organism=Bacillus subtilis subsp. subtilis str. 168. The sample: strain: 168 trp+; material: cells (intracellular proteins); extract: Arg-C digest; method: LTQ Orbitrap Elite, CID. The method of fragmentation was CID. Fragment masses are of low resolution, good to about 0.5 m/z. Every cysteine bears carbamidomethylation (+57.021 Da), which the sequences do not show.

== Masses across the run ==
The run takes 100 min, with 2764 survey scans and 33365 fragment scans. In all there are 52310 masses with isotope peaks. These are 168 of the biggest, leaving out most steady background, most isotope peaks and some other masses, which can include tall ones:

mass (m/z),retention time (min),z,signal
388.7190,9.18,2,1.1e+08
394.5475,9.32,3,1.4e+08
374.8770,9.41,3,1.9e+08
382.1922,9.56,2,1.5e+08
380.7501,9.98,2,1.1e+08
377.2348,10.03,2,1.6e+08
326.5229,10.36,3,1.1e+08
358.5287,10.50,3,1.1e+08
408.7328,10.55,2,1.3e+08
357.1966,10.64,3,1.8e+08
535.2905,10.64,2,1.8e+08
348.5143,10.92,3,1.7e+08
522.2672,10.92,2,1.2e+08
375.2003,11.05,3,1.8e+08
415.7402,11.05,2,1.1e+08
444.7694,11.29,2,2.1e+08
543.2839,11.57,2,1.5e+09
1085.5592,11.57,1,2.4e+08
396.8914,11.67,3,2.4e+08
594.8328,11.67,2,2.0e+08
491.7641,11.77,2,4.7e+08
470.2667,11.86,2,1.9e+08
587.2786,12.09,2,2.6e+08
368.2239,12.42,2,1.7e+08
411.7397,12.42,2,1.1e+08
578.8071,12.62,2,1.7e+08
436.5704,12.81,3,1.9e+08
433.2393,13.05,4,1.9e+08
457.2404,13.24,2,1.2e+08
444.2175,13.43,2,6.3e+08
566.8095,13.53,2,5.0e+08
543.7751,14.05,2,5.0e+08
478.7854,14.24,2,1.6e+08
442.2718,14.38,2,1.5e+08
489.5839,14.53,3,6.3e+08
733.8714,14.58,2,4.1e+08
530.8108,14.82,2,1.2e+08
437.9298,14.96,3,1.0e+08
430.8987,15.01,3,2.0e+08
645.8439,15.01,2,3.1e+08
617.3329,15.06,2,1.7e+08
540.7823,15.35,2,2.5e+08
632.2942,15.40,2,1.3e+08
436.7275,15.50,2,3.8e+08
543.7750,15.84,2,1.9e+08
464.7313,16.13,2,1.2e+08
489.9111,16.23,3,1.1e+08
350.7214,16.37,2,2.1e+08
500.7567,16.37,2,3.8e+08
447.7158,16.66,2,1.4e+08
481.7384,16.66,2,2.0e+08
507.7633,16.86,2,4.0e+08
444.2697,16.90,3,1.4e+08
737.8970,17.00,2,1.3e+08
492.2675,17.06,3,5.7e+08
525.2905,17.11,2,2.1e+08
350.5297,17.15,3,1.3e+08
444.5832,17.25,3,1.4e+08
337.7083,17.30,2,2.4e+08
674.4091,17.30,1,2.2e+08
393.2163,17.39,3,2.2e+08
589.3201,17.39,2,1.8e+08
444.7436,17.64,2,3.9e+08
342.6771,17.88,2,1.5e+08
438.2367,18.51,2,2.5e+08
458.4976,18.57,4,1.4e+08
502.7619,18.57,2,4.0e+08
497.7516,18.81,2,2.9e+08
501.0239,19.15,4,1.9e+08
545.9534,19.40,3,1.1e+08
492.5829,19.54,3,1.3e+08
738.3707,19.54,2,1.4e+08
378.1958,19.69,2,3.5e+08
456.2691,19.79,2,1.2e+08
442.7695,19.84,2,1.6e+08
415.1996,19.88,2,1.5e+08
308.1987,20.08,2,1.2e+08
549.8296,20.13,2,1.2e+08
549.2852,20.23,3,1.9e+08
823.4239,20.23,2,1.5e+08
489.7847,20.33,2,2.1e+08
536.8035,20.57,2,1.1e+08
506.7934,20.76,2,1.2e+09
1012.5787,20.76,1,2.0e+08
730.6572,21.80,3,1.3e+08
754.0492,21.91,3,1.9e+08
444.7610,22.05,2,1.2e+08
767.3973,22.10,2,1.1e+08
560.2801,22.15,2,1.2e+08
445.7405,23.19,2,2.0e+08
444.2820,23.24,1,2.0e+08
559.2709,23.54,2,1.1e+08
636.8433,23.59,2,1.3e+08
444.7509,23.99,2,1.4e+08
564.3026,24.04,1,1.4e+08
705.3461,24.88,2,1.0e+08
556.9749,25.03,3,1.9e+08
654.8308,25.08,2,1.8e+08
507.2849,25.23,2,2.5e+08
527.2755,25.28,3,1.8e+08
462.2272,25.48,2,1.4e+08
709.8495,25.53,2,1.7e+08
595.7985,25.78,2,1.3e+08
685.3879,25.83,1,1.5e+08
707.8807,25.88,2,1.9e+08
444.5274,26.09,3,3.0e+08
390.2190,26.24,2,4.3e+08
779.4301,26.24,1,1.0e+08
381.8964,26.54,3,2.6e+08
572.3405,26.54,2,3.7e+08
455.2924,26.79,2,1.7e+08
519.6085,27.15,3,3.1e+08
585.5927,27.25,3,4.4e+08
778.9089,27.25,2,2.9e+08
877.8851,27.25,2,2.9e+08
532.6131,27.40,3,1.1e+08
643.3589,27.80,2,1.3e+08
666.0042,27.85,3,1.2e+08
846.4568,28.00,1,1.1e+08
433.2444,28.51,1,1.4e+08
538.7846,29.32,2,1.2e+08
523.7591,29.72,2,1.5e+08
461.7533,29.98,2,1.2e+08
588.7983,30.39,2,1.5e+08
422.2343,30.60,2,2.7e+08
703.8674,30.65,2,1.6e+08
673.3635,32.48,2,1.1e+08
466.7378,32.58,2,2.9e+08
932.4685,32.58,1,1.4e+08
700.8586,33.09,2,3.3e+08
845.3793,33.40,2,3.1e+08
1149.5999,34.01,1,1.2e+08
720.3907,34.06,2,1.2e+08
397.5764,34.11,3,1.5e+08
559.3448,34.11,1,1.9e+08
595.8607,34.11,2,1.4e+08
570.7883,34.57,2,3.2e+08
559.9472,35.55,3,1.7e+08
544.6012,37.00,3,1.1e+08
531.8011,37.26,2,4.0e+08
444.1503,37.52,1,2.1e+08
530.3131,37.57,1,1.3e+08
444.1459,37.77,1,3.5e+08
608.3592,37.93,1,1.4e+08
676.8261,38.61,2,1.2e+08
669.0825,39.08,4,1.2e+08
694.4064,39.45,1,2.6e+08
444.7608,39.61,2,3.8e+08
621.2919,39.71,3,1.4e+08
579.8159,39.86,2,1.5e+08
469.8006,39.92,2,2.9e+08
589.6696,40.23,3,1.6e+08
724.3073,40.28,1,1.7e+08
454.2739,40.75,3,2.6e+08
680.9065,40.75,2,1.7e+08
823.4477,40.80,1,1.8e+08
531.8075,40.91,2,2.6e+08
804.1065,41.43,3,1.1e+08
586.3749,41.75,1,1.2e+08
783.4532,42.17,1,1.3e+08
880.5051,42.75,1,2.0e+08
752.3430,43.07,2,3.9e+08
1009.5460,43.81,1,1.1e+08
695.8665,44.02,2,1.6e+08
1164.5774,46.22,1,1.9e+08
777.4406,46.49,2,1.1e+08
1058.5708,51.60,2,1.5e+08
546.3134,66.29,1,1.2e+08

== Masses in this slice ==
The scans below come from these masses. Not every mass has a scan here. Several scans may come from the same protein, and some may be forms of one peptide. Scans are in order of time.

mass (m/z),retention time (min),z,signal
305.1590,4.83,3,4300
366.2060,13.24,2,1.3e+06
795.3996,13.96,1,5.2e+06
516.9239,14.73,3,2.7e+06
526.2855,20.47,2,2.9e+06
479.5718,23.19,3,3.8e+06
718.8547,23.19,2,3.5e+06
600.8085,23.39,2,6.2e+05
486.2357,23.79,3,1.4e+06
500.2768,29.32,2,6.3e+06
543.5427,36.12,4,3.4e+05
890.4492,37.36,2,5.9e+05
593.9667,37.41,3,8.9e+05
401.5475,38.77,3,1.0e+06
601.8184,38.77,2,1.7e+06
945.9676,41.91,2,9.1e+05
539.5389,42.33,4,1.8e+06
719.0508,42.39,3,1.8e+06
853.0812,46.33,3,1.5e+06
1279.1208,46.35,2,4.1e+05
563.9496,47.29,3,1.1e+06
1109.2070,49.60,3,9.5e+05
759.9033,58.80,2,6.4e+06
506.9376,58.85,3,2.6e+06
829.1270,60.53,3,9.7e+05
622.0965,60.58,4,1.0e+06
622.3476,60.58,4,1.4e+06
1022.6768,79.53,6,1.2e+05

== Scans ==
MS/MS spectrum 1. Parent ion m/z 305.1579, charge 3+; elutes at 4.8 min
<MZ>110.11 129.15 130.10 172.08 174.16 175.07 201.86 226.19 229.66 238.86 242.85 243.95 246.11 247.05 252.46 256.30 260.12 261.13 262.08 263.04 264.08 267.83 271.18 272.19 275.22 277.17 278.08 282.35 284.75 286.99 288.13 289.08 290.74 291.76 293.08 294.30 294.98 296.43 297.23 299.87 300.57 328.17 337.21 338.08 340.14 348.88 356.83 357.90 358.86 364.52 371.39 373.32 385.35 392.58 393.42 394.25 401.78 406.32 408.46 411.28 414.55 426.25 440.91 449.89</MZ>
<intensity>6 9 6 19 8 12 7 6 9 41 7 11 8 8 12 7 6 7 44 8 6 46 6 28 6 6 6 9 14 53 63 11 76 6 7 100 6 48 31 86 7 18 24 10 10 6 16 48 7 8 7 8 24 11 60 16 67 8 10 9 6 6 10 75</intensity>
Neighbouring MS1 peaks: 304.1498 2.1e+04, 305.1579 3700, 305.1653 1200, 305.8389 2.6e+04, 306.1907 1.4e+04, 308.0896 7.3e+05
Suggested sequence: unidentified

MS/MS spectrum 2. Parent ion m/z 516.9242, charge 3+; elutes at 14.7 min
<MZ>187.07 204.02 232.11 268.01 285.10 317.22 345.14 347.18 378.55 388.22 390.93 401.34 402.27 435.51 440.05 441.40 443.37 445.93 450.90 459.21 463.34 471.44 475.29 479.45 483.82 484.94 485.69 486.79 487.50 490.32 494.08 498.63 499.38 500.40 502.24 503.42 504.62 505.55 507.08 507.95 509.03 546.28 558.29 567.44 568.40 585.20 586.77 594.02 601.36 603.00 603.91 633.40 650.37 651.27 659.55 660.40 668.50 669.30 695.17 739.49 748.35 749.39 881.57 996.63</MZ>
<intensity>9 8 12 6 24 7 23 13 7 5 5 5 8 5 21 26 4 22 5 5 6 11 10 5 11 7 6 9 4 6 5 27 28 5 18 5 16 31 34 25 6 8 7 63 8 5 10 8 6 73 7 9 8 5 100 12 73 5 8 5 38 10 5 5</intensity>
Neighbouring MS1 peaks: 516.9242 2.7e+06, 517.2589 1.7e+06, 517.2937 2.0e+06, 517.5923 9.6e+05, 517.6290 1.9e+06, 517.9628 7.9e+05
Suggested sequence: CALAHDTFSAKATR (confidence 99%)
Source protein: Putative sugar phosphate isomerase YwlF (ywlF, P39156)
What each peak is:
a2	204.02
b2	232.11
b3	345.14
y3	347.18
a4	388.22
y7^2+	390.93
y12^3+	440.05
y8^2+	441.40
y4	475.29
y9^2+	498.63
b9^2+	502.24
y5	546.28
y10-18^2+	558.29
y10^2+	567.44
y11-18^2+	594.02
y11^2+	603.00
y6	633.40
y12-18^2+ or b6-18	650.37
y12^2+	659.55
y13^2+	695.17
y8	881.57
y9	996.63

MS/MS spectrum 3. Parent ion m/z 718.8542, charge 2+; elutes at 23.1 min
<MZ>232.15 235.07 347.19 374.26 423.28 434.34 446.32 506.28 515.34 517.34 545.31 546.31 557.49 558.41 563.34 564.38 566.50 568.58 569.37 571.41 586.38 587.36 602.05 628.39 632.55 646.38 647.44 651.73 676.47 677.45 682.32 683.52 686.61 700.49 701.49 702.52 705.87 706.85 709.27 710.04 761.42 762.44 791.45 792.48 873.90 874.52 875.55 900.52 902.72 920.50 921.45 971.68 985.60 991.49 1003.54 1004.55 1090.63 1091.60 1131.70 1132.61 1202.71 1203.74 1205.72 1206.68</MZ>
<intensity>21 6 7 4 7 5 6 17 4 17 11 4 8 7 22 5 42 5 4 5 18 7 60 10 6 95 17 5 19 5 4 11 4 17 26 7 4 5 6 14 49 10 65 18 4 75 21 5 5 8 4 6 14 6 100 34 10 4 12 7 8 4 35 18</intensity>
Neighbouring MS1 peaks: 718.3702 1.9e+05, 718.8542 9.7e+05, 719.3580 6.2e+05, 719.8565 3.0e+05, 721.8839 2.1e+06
Suggested sequence: AYAKELDEAVDGR (confidence 99%)
Source protein: Glutamyl-tRNA(Gln) amidotransferase subunit A (gatA, O06491)
What each peak is:
y2	232.15
b2	235.07
y3	347.19
b4	434.34
y4	446.32
y5	517.34
b5-18	545.31
y10-18^2+	557.49
b5	563.34
b5 isotope	564.38
y10^2+	566.50
y11^2+	602.05
y6-18	628.39
y6	646.38
y6 isotope	647.44
b6	676.47
b6 isotope	677.45
y12^2+	683.52
p-18^2+	710.04
y7	761.42
y7 isotope	762.44
b7	791.45
b7 isotope	792.48
y8	874.52
y8 isotope	875.55
b8	920.50
b8 isotope	921.45
y9-18	985.60
b9	991.49
y9	1003.54
y9 isotope	1004.55
b10	1090.63
b10 isotope	1091.60
y10	1131.70
y10 isotope	1132.61
y11	1202.71
y11 isotope	1203.74
b11	1205.72
b11 isotope	1206.68

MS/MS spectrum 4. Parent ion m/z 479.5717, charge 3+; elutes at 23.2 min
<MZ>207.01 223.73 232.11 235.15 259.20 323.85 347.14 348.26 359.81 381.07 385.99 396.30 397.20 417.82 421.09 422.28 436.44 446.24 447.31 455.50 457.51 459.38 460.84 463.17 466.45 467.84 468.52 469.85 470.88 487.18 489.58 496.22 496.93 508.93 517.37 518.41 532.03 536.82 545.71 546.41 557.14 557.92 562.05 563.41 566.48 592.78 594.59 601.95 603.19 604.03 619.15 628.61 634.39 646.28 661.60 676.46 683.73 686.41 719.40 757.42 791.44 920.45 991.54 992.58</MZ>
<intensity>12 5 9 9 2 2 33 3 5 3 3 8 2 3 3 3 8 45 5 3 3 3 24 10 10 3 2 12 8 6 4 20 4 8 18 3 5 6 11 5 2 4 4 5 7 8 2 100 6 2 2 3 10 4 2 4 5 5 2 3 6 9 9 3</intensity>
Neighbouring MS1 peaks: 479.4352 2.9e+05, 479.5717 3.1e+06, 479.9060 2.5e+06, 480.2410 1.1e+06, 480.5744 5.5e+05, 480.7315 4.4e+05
The same neutral mass as scan 3, in a different charge state and at about the same time. The peaks in common include that scan's b9, y2, y3, y4, y5, y6, y10^2+ and y11^2+.
Suggested sequence: AYAKELDEAVDGR (confidence 99%)
Source protein: Glutamyl-tRNA(Gln) amidotransferase subunit A (gatA, O06491)
What each peak is:
y2	232.11
b2	235.15
y5^2+	259.20
y6^2+	323.85
y3	347.14
b7^2+	396.30
y4	446.24
y4 isotope	447.31
b8^2+	460.84
b9^2+	496.22
y5	517.37
y5 isotope	518.41
b10^2+	545.71
b5	563.41
y10^2+	566.48
y11-18^2+	592.78
y11^2+	601.95
y6	646.28
b6	676.46
b7	791.44
b8	920.45
b9	991.54
b9 isotope	992.58

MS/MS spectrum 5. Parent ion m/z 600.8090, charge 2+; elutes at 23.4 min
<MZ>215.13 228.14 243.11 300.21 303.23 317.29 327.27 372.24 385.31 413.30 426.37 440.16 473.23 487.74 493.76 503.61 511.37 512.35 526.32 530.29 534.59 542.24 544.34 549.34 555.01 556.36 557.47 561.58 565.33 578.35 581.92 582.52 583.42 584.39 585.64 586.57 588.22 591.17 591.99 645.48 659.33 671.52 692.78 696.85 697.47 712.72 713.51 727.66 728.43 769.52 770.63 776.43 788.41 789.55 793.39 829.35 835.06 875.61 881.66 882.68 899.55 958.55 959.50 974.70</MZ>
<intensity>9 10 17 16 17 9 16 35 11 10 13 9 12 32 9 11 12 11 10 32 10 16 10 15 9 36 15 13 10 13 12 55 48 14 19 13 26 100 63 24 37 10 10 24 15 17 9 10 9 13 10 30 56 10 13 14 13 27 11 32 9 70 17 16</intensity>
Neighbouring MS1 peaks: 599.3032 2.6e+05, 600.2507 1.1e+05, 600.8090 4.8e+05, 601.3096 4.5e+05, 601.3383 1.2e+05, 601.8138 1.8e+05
Suggested sequence: LEGLEEGTPAGK (confidence 99%)
Source protein: Orotidine 5'-phosphate decarboxylase (pyrF, P25971)
What each peak is:
a2	215.13
b2	243.11
b3	300.21
y4	372.24
a4	385.31
b4	413.30
y5	473.23
y6	530.29
b5	542.24
y11^2+	544.34
y7	659.33
y8	788.41
y8 isotope	789.55
b8	829.35
y10	958.55
y10 isotope	959.50

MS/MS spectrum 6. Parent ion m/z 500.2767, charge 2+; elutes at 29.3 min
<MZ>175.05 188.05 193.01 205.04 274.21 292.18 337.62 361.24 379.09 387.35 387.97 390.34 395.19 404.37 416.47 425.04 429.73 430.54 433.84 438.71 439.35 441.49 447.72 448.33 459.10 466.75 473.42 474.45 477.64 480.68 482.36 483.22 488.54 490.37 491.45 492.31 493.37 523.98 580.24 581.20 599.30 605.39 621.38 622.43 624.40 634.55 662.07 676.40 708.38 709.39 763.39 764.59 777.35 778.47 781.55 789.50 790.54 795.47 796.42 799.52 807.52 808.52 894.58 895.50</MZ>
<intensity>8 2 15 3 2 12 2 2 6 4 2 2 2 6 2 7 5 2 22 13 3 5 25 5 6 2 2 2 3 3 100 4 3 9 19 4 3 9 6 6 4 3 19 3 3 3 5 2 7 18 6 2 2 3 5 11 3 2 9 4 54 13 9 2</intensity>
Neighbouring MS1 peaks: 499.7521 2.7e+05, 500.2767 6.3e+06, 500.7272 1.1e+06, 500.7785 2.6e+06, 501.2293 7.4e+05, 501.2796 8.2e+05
Suggested sequence: SLGHIISVSS (confidence 99%)
Source protein: Sporulation inhibitor sda (sda, Q7WY62)
What each peak is:
y2-18	175.05
y2	193.01
y3-18	274.21
y3	292.18
y4-18	361.24
y4	379.09
b4	395.19
b9^2+ or y9-18^2+	447.72
b5-18	490.37
p-18^2+	491.45
y6	605.39
b6	621.38
b6 isotope	622.43
b7	708.38
b8-18	789.50
b8-18 isotope	790.54
y8	799.52
b8	807.52
b8 isotope	808.52
b9	894.58
b9 isotope	895.50

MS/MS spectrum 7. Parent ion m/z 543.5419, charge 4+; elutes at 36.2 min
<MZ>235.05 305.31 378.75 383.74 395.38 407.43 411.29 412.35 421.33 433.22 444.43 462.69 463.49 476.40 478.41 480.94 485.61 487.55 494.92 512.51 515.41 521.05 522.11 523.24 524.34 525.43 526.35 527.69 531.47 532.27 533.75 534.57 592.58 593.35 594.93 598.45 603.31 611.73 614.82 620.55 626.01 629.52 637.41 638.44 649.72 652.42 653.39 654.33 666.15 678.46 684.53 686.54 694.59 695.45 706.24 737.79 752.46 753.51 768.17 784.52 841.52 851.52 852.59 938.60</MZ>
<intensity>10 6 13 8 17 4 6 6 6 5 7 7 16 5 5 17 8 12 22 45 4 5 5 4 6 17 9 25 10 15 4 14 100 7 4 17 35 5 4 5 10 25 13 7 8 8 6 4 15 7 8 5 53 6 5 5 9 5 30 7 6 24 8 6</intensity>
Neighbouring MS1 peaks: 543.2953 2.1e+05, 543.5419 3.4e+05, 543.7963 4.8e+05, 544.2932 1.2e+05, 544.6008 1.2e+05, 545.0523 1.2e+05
Suggested sequence: SEHGLLFGM(+15.99)PIGVKDNIVTK (confidence 99%)
Source protein: Glutamyl-tRNA(Gln) amidotransferase subunit A (gatA, O06491)
What each peak is:
y11^3+	395.38
b4	411.29
y13^3+	463.49
y9^2+	487.55
y14^3+	512.51
b5	524.34
y11^2+	592.58
b6	637.41
b6 isotope	638.44
y18^3+	652.42
y12^2+	666.15
y13^2+	694.59
y14^2+	768.17
b7	784.52
b8	841.52

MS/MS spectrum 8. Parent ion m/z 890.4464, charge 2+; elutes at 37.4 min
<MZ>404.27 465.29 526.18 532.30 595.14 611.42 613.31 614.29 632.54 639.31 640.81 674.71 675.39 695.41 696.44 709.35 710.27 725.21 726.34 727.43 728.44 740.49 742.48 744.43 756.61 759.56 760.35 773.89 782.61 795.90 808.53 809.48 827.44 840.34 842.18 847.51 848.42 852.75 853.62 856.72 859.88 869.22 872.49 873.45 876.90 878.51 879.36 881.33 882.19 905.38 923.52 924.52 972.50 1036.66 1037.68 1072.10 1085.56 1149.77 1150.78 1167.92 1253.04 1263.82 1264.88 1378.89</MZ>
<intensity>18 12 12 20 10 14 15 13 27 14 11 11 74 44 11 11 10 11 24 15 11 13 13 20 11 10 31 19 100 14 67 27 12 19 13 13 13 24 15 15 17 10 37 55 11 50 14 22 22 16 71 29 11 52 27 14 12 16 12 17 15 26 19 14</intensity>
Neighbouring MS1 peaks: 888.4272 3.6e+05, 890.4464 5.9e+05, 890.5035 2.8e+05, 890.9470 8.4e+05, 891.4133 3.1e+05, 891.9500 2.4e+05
Suggested sequence: TDNADNLIDLYKQTR (confidence 99%)
Source protein: Glutamyl-tRNA(Gln) amidotransferase subunit A (gatA, O06491)
What each peak is:
y3	404.27
y4	532.30
b6-18	613.31
y10^2+	632.54
y5	695.41
y5 isotope	696.44
b7-18	726.34
b7-18 isotope	727.43
b7	744.43
y13^2+	782.61
y6	808.53
y6 isotope	809.48
y7	923.52
y7 isotope	924.52
b9	972.50
y8	1036.66
y8 isotope	1037.68
b10	1085.56
y9	1149.77
y9 isotope	1150.78
y10	1263.82
y10 isotope	1264.88
y11	1378.89

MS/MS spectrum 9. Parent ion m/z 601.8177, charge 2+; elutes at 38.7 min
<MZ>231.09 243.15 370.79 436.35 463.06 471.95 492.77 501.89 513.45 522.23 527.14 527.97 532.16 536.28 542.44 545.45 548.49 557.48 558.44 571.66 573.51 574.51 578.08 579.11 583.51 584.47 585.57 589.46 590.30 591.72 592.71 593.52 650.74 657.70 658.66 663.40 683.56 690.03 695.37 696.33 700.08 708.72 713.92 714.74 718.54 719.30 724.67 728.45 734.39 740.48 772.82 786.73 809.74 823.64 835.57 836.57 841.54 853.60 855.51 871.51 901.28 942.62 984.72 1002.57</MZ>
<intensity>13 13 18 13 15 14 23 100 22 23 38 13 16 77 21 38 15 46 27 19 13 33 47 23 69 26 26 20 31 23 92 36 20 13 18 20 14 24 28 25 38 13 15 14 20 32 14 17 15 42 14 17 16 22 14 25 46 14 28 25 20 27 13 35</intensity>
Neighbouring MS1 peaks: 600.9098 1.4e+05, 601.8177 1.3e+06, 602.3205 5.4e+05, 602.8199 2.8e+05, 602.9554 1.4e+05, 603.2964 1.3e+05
Suggested sequence: SLFDHKITEL (confidence 99%)
Source protein: Glutamyl-tRNA(Gln) amidotransferase subunit A (gatA, O06491)
What each peak is:
y2-18	243.15
y6^2+	370.79
y8^2+	501.89
b9^2+	536.28
p-18^2+	592.71
b6	728.45
y6	740.48
b7	841.54
y7	855.51
b8	942.62
y8	1002.57

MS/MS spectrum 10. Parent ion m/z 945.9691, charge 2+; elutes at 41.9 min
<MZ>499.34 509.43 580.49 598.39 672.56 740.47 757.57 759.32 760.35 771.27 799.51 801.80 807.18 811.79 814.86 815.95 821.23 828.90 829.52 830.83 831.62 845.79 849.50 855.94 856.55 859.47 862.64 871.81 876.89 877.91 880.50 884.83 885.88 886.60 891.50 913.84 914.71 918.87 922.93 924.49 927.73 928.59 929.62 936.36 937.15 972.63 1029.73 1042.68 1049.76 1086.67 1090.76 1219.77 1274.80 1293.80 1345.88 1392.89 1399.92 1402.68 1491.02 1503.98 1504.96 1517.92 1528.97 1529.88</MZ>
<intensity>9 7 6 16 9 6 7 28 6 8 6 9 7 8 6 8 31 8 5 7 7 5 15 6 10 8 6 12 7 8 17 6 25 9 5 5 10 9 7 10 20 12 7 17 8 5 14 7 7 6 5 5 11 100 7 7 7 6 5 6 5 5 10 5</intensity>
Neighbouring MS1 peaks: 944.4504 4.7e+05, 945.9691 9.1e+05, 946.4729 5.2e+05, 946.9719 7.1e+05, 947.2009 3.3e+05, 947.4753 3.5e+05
Suggested sequence: AVAAGEVPFSLGSDTGGSIR (confidence 80%); alternatively something unlisted (confidence 20%)
Source protein: Glutamyl-tRNA(Gln) amidotransferase subunit A (gatA, O06491), if the peptide is right
What each peak is:
b6	499.34
b7-18	580.49
b7	598.39
y9-18	831.62
y9	849.50
b11	1042.68
y11	1049.76
y13	1293.80
y14	1392.89
b15	1402.68

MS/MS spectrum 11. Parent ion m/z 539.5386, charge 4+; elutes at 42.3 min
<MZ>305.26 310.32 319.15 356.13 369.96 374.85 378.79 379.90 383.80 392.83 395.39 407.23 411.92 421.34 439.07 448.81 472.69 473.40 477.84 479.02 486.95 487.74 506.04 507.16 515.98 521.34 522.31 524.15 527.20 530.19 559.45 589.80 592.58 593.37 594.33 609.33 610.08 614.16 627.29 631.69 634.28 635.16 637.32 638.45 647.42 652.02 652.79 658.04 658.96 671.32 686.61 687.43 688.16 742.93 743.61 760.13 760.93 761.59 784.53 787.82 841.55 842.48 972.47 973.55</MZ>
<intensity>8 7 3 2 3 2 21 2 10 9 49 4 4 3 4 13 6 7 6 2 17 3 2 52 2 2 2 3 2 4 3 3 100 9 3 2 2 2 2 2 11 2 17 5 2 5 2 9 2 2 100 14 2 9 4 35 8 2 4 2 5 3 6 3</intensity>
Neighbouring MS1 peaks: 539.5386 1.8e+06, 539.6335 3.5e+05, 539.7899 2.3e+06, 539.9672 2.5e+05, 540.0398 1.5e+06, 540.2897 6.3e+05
Against scan 7, the neutral mass is about 16.01 Da lighter. Shared peaks include scan 7's b5, b6, b7, b8, y11^2+ and y11^3+. Moved by the same mass, divided by the ion's charge: that scan's y12^2+ to 658.04, y13^2+ to 686.61, y14^2+ to 760.13, y14^3+ to 507.16.
Suggested sequence: SEHGLLFGMPIGVKDNIVTK (confidence 90%)
Source protein: Glutamyl-tRNA(Gln) amidotransferase subunit A (gatA, O06491)
What each peak is:
b7-18^2+	383.80
b7^2+	392.83
y11^3+	395.39
b9^2+	486.95
y14^3+	507.16
b5	524.15
y11^2+	592.58
b6	637.32
b6 isotope	638.45
y12^2+	658.04
y13^2+	686.61
y14^2+	760.13
b7	784.53
b8	841.55
b8 isotope	842.48
b9	972.47

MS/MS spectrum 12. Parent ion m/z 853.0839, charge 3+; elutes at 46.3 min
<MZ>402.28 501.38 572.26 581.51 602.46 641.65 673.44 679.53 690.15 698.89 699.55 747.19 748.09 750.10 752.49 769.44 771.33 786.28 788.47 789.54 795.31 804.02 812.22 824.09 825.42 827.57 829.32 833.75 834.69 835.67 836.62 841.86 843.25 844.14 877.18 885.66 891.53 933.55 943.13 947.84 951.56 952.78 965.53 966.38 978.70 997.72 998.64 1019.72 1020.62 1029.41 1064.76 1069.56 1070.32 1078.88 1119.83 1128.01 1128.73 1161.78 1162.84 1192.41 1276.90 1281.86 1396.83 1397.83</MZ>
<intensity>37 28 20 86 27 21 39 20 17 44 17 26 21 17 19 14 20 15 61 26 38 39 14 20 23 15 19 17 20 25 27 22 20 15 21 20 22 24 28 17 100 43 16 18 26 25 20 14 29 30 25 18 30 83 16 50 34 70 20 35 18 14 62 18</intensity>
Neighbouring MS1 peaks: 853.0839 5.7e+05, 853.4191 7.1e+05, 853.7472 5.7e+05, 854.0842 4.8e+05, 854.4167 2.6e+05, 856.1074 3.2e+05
Suggested sequence: TTCSSKILENFDPIYDATVVQR (confidence 99%)
Source protein: Glutamyl-tRNA(Gln) amidotransferase subunit A (gatA, O06491)
What each peak is:
y3	402.28
y4	501.38
y10^2+	581.51
y5	602.46
b11^2+	641.65
y6	673.44
b12^2+	698.89
y13^2+	769.44
y7	788.47
y7 isotope	789.54
b14^2+	804.02
b15^2+	885.66
b8	891.53
y8-18	933.55
b16^2+	943.13
y8	951.56
b17^2+	978.70
b9	1020.62
b18^2+	1029.41
y9	1064.76
b19-18^2+	1069.56
b19^2+	1078.88
b20^2+	1128.01
y10	1161.78
y10 isotope	1162.84
b21^2+	1192.41
b12	1396.83
b12 isotope	1397.83

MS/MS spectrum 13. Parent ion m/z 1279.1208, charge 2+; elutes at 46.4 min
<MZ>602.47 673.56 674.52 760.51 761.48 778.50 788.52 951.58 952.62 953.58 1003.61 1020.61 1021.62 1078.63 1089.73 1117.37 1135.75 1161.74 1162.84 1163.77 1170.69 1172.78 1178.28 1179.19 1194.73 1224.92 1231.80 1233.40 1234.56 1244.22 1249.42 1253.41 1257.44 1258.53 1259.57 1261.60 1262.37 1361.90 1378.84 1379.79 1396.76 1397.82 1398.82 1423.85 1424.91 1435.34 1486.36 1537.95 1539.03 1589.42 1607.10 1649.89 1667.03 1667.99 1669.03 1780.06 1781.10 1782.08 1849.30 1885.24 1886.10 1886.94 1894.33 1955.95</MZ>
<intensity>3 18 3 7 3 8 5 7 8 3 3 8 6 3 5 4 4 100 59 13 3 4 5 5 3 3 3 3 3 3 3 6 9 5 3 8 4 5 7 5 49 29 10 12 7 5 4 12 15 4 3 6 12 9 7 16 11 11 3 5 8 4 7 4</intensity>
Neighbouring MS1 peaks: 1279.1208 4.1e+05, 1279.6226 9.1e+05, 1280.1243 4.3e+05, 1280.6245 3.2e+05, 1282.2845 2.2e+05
The same neutral mass as scan 12, at another charge and at about the same time. Shared peaks include that scan's b9, b12, y5, y6, y7, y8 and y10.
Suggested sequence: TTCSSKILENFDPIYDATVVQR (confidence 99%)
Source protein: Glutamyl-tRNA(Gln) amidotransferase subunit A (gatA, O06491)
What each peak is:
y5	602.47
y6	673.56
y6 isotope	674.52
b7-18	760.51
b7	778.50
y7	788.52
y8	951.58
b9-17	1003.61
b9	1020.61
b9 isotope	1021.62
y10	1161.74
y10 isotope	1162.84
y20^2+	1178.28
b12-18	1378.84
b12	1396.76
b12 isotope	1397.82
y12	1423.85
y12 isotope	1424.91
y13	1537.95
y13 isotope	1539.03
y14-17	1649.89
y14	1667.03
y14 isotope	1667.99
y15	1780.06
y15 isotope	1781.10
b17	1955.95

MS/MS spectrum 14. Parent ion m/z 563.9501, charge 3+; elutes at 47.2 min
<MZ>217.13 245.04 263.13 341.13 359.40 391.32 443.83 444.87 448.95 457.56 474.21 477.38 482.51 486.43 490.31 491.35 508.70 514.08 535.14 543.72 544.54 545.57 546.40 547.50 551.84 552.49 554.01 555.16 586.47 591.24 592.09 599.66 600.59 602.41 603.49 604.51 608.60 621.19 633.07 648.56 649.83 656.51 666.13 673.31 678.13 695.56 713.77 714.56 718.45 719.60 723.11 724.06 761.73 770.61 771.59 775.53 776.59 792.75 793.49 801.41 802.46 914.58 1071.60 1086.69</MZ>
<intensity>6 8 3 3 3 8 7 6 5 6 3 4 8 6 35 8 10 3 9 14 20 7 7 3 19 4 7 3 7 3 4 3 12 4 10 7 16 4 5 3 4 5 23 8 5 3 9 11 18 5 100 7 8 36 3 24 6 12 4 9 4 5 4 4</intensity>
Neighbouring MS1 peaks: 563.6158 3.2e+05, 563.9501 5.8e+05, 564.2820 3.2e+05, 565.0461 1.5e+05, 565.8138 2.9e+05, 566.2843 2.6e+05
Suggested sequence: unknown

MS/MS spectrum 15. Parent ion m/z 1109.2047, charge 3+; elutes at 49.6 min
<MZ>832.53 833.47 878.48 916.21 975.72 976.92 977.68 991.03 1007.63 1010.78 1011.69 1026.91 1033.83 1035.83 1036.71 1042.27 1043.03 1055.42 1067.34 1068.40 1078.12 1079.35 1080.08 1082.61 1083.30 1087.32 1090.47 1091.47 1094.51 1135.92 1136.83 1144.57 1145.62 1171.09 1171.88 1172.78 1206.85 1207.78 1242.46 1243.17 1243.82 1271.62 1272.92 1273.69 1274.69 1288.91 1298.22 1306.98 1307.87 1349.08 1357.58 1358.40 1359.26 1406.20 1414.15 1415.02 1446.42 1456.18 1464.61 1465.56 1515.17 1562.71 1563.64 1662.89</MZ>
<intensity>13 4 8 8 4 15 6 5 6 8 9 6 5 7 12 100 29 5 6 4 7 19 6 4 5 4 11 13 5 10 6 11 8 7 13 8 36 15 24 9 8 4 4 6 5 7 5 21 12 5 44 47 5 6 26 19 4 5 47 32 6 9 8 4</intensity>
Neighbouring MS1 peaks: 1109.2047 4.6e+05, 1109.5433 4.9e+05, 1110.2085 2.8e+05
Suggested sequence: none found

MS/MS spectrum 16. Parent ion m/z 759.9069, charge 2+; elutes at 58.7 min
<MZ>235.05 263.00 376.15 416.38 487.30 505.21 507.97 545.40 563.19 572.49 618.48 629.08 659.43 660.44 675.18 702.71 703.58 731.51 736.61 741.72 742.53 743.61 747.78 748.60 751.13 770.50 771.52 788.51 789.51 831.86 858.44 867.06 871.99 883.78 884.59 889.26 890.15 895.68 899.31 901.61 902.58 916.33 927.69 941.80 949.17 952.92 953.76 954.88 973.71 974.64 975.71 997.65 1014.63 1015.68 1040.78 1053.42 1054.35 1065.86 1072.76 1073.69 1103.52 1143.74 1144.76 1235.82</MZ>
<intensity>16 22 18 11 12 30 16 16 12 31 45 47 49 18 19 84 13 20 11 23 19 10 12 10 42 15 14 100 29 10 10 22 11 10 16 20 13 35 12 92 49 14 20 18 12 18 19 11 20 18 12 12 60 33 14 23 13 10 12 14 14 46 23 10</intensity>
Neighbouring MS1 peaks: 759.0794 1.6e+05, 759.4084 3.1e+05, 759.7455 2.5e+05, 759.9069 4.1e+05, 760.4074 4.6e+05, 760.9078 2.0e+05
Suggested sequence: DFIELIENEIKR (confidence 99%)
Source protein: Sporulation inhibitor sda (sda, Q7WY62)
What each peak is:
b3	376.15
y3	416.38
b4-18	487.30
b4	505.21
y8^2+	507.97
y4	545.40
y9^2+	572.49
b5	618.48
y10^2+	629.08
y5	659.43
y5 isotope	660.44
y11^2+	702.71
b6	731.51
p-18^2+	751.13
y6-18	770.50
y6	788.51
y6 isotope	789.51
y7-17	884.59
y7	901.61
y7 isotope	902.58
y8-17	997.65
y8	1014.63
y8 isotope	1015.68
b9	1103.52
y9	1143.74
y9 isotope	1144.76

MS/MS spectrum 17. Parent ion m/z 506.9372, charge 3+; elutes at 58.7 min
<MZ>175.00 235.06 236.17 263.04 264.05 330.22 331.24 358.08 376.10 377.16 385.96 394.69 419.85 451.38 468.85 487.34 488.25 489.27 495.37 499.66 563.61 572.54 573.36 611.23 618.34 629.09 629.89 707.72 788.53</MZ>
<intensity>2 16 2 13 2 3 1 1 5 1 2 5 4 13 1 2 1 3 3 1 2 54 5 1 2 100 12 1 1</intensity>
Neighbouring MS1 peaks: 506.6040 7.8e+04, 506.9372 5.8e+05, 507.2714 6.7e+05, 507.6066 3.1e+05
Same neutral mass as scan 16, in a different charge state and at about the same time. The peaks in common include scan 16's b3, b5, y9^2+ and y10^2+.
Suggested sequence: DFIELIENEIKR (confidence 99%)
Source protein: Sporulation inhibitor sda (sda, Q7WY62)
What each peak is:
a2	235.06
b2	263.04
y5^2+	330.22
b3	376.10
b3 isotope	377.16
y6^2+	394.69
y10^3+	419.85
y7^2+	451.38
y9^2+	572.54
b5	618.34
y10^2+	629.09

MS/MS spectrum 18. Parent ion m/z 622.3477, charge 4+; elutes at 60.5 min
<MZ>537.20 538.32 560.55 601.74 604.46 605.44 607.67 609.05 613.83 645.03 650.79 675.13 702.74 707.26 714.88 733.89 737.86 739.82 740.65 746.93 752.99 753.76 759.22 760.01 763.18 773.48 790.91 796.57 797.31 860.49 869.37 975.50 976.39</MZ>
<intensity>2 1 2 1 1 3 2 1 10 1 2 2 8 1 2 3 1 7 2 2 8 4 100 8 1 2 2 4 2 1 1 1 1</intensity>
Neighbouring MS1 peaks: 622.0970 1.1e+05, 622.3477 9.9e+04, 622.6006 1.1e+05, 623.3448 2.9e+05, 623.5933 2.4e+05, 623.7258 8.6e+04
Suggested sequence: VIGPGLAREIAKIWLTTEFTGGR as its M+1 isotope (confidence 60%); alternatively something unlisted (confidence 40%)
Source protein: Putative sugar phosphate isomerase YwlF (ywlF, P39156), if the peptide is right
What each peak is: none

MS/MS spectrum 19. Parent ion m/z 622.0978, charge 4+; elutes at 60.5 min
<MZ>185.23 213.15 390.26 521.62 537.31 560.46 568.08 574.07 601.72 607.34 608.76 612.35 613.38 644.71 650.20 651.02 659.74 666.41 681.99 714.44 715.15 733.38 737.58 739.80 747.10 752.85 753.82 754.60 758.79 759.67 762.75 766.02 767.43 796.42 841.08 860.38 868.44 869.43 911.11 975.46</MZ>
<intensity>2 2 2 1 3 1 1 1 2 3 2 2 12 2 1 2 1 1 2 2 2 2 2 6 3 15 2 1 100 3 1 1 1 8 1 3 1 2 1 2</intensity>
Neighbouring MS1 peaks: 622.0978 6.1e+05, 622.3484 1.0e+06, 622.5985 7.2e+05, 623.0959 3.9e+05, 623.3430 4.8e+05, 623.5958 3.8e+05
Suggested sequence: VIGPGLAREIAKIWLTTEFTGGR (confidence 99%)
Source protein: Putative sugar phosphate isomerase YwlF (ywlF, P39156)
What each peak is:
b2	213.15
y4	390.26
y21^3+	758.79
y22^3+	796.42
b16^2+	860.38

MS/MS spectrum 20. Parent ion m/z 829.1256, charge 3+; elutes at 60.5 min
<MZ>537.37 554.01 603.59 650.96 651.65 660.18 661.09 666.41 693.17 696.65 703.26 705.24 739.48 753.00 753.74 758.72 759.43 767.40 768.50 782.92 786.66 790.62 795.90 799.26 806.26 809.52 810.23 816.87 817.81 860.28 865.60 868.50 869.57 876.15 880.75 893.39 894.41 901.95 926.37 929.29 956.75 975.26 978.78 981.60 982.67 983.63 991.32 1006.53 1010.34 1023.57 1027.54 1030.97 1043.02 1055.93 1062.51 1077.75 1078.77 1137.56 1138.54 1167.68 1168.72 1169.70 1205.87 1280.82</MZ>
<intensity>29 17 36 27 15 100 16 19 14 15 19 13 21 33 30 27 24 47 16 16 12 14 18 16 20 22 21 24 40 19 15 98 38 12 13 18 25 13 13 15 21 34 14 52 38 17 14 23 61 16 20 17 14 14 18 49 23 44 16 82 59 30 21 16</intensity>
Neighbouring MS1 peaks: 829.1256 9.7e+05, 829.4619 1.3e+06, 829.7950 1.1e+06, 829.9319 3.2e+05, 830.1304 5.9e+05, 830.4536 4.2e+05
Suggested sequence: VIGPGLAREIAKIWLTTEFTGGR (confidence 99%)
Source protein: Putative sugar phosphate isomerase YwlF (ywlF, P39156)
What each peak is:
y5	537.37
b12^2+	603.59
b13^2+	660.18
y6	666.41
y12^2+	705.24
b14^2+	753.00
y7	767.40
y7 isotope	768.50
b15^2+	809.52
b16^2+	860.28
a9	865.60
y8	868.50
y8 isotope	869.57
y17^2+ or b18^2+	975.26
y9	981.60
y9 isotope	982.67
b11	1077.75
b11 isotope	1078.77
y21^2+	1137.56
y10	1167.68
y10 isotope	1168.72
b12	1205.87
y11	1280.82

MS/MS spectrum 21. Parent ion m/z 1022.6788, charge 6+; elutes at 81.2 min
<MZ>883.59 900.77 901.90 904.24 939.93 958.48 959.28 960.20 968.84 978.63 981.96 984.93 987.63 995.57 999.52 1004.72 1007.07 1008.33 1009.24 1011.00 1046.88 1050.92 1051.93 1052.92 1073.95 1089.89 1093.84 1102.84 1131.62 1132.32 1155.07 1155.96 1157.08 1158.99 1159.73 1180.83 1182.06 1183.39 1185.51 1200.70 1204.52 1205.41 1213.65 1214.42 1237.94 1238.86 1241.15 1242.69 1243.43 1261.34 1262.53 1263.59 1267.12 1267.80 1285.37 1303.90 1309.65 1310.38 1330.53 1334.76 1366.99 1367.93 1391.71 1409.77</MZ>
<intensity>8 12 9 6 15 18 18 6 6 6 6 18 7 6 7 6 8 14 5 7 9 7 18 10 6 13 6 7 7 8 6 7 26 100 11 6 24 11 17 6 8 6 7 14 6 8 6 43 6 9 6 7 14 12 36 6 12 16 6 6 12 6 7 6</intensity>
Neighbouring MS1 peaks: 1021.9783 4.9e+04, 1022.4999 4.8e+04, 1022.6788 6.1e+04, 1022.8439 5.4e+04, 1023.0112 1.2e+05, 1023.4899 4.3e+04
Suggested sequence: no confident match

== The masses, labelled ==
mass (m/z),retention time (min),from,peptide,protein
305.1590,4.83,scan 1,no label,-
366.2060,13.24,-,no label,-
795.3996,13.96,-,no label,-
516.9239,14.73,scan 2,CALAHDTFSAKATR,ywlF
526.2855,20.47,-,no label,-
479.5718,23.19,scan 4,AYAKELDEAVDGR,gatA
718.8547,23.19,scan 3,AYAKELDEAVDGR,gatA
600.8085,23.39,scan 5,LEGLEEGTPAGK,pyrF
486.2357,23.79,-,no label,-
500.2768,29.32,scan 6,SLGHIISVSS,sda
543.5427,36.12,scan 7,SEHGLLFGM(+15.99)PIGVKDNIVTK,gatA
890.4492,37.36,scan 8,TDNADNLIDLYKQTR,gatA
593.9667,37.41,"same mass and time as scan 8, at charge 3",TDNADNLIDLYKQTR,gatA
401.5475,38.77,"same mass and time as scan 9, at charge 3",SLFDHKITEL,gatA
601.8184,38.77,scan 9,SLFDHKITEL,gatA
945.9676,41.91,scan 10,AVAAGEVPFSLGSDTGGSIR (uncertain),"gatA, if the peptide is right"
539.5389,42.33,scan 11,SEHGLLFGMPIGVKDNIVTK,gatA
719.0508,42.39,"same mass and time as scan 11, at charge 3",SEHGLLFGMPIGVKDNIVTK,gatA
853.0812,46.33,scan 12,TTCSSKILENFDPIYDATVVQR,gatA
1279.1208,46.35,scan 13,TTCSSKILENFDPIYDATVVQR,gatA
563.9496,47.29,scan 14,no label,-
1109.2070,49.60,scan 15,no label,-
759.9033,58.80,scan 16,DFIELIENEIKR,sda
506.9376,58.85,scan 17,DFIELIENEIKR,sda
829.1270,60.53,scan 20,VIGPGLAREIAKIWLTTEFTGGR,ywlF
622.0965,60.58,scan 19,VIGPGLAREIAKIWLTTEFTGGR,ywlF
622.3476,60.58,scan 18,VIGPGLAREIAKIWLTTEFTGGR as its M+1 isotope (uncertain),"ywlF, if the peptide is right"
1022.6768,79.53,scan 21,no label,-

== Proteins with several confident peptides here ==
- Scans 2, 19 and 20: 2 peptides of Putative sugar phosphate isomerase YwlF (ywlF, P39156). These scans cover residues 84-97 and 111-133 of its 149 residues. Scan 18 may belong here too.
- Scans 3, 4, 7, 8, 9, 11, 12 and 13: 5 peptides of Glutamyl-tRNA(Gln) amidotransferase subunit A (gatA, O06491). These scans cover residues 2-11, 53-85, 89-110 and 333-347 of its 485 residues. Scan 10 may belong here too.
- Scans 6, 16 and 17: 2 peptides of Sporulation inhibitor sda (sda, Q7WY62). These scans cover residues 30-41 and 43-52 of its 52 residues.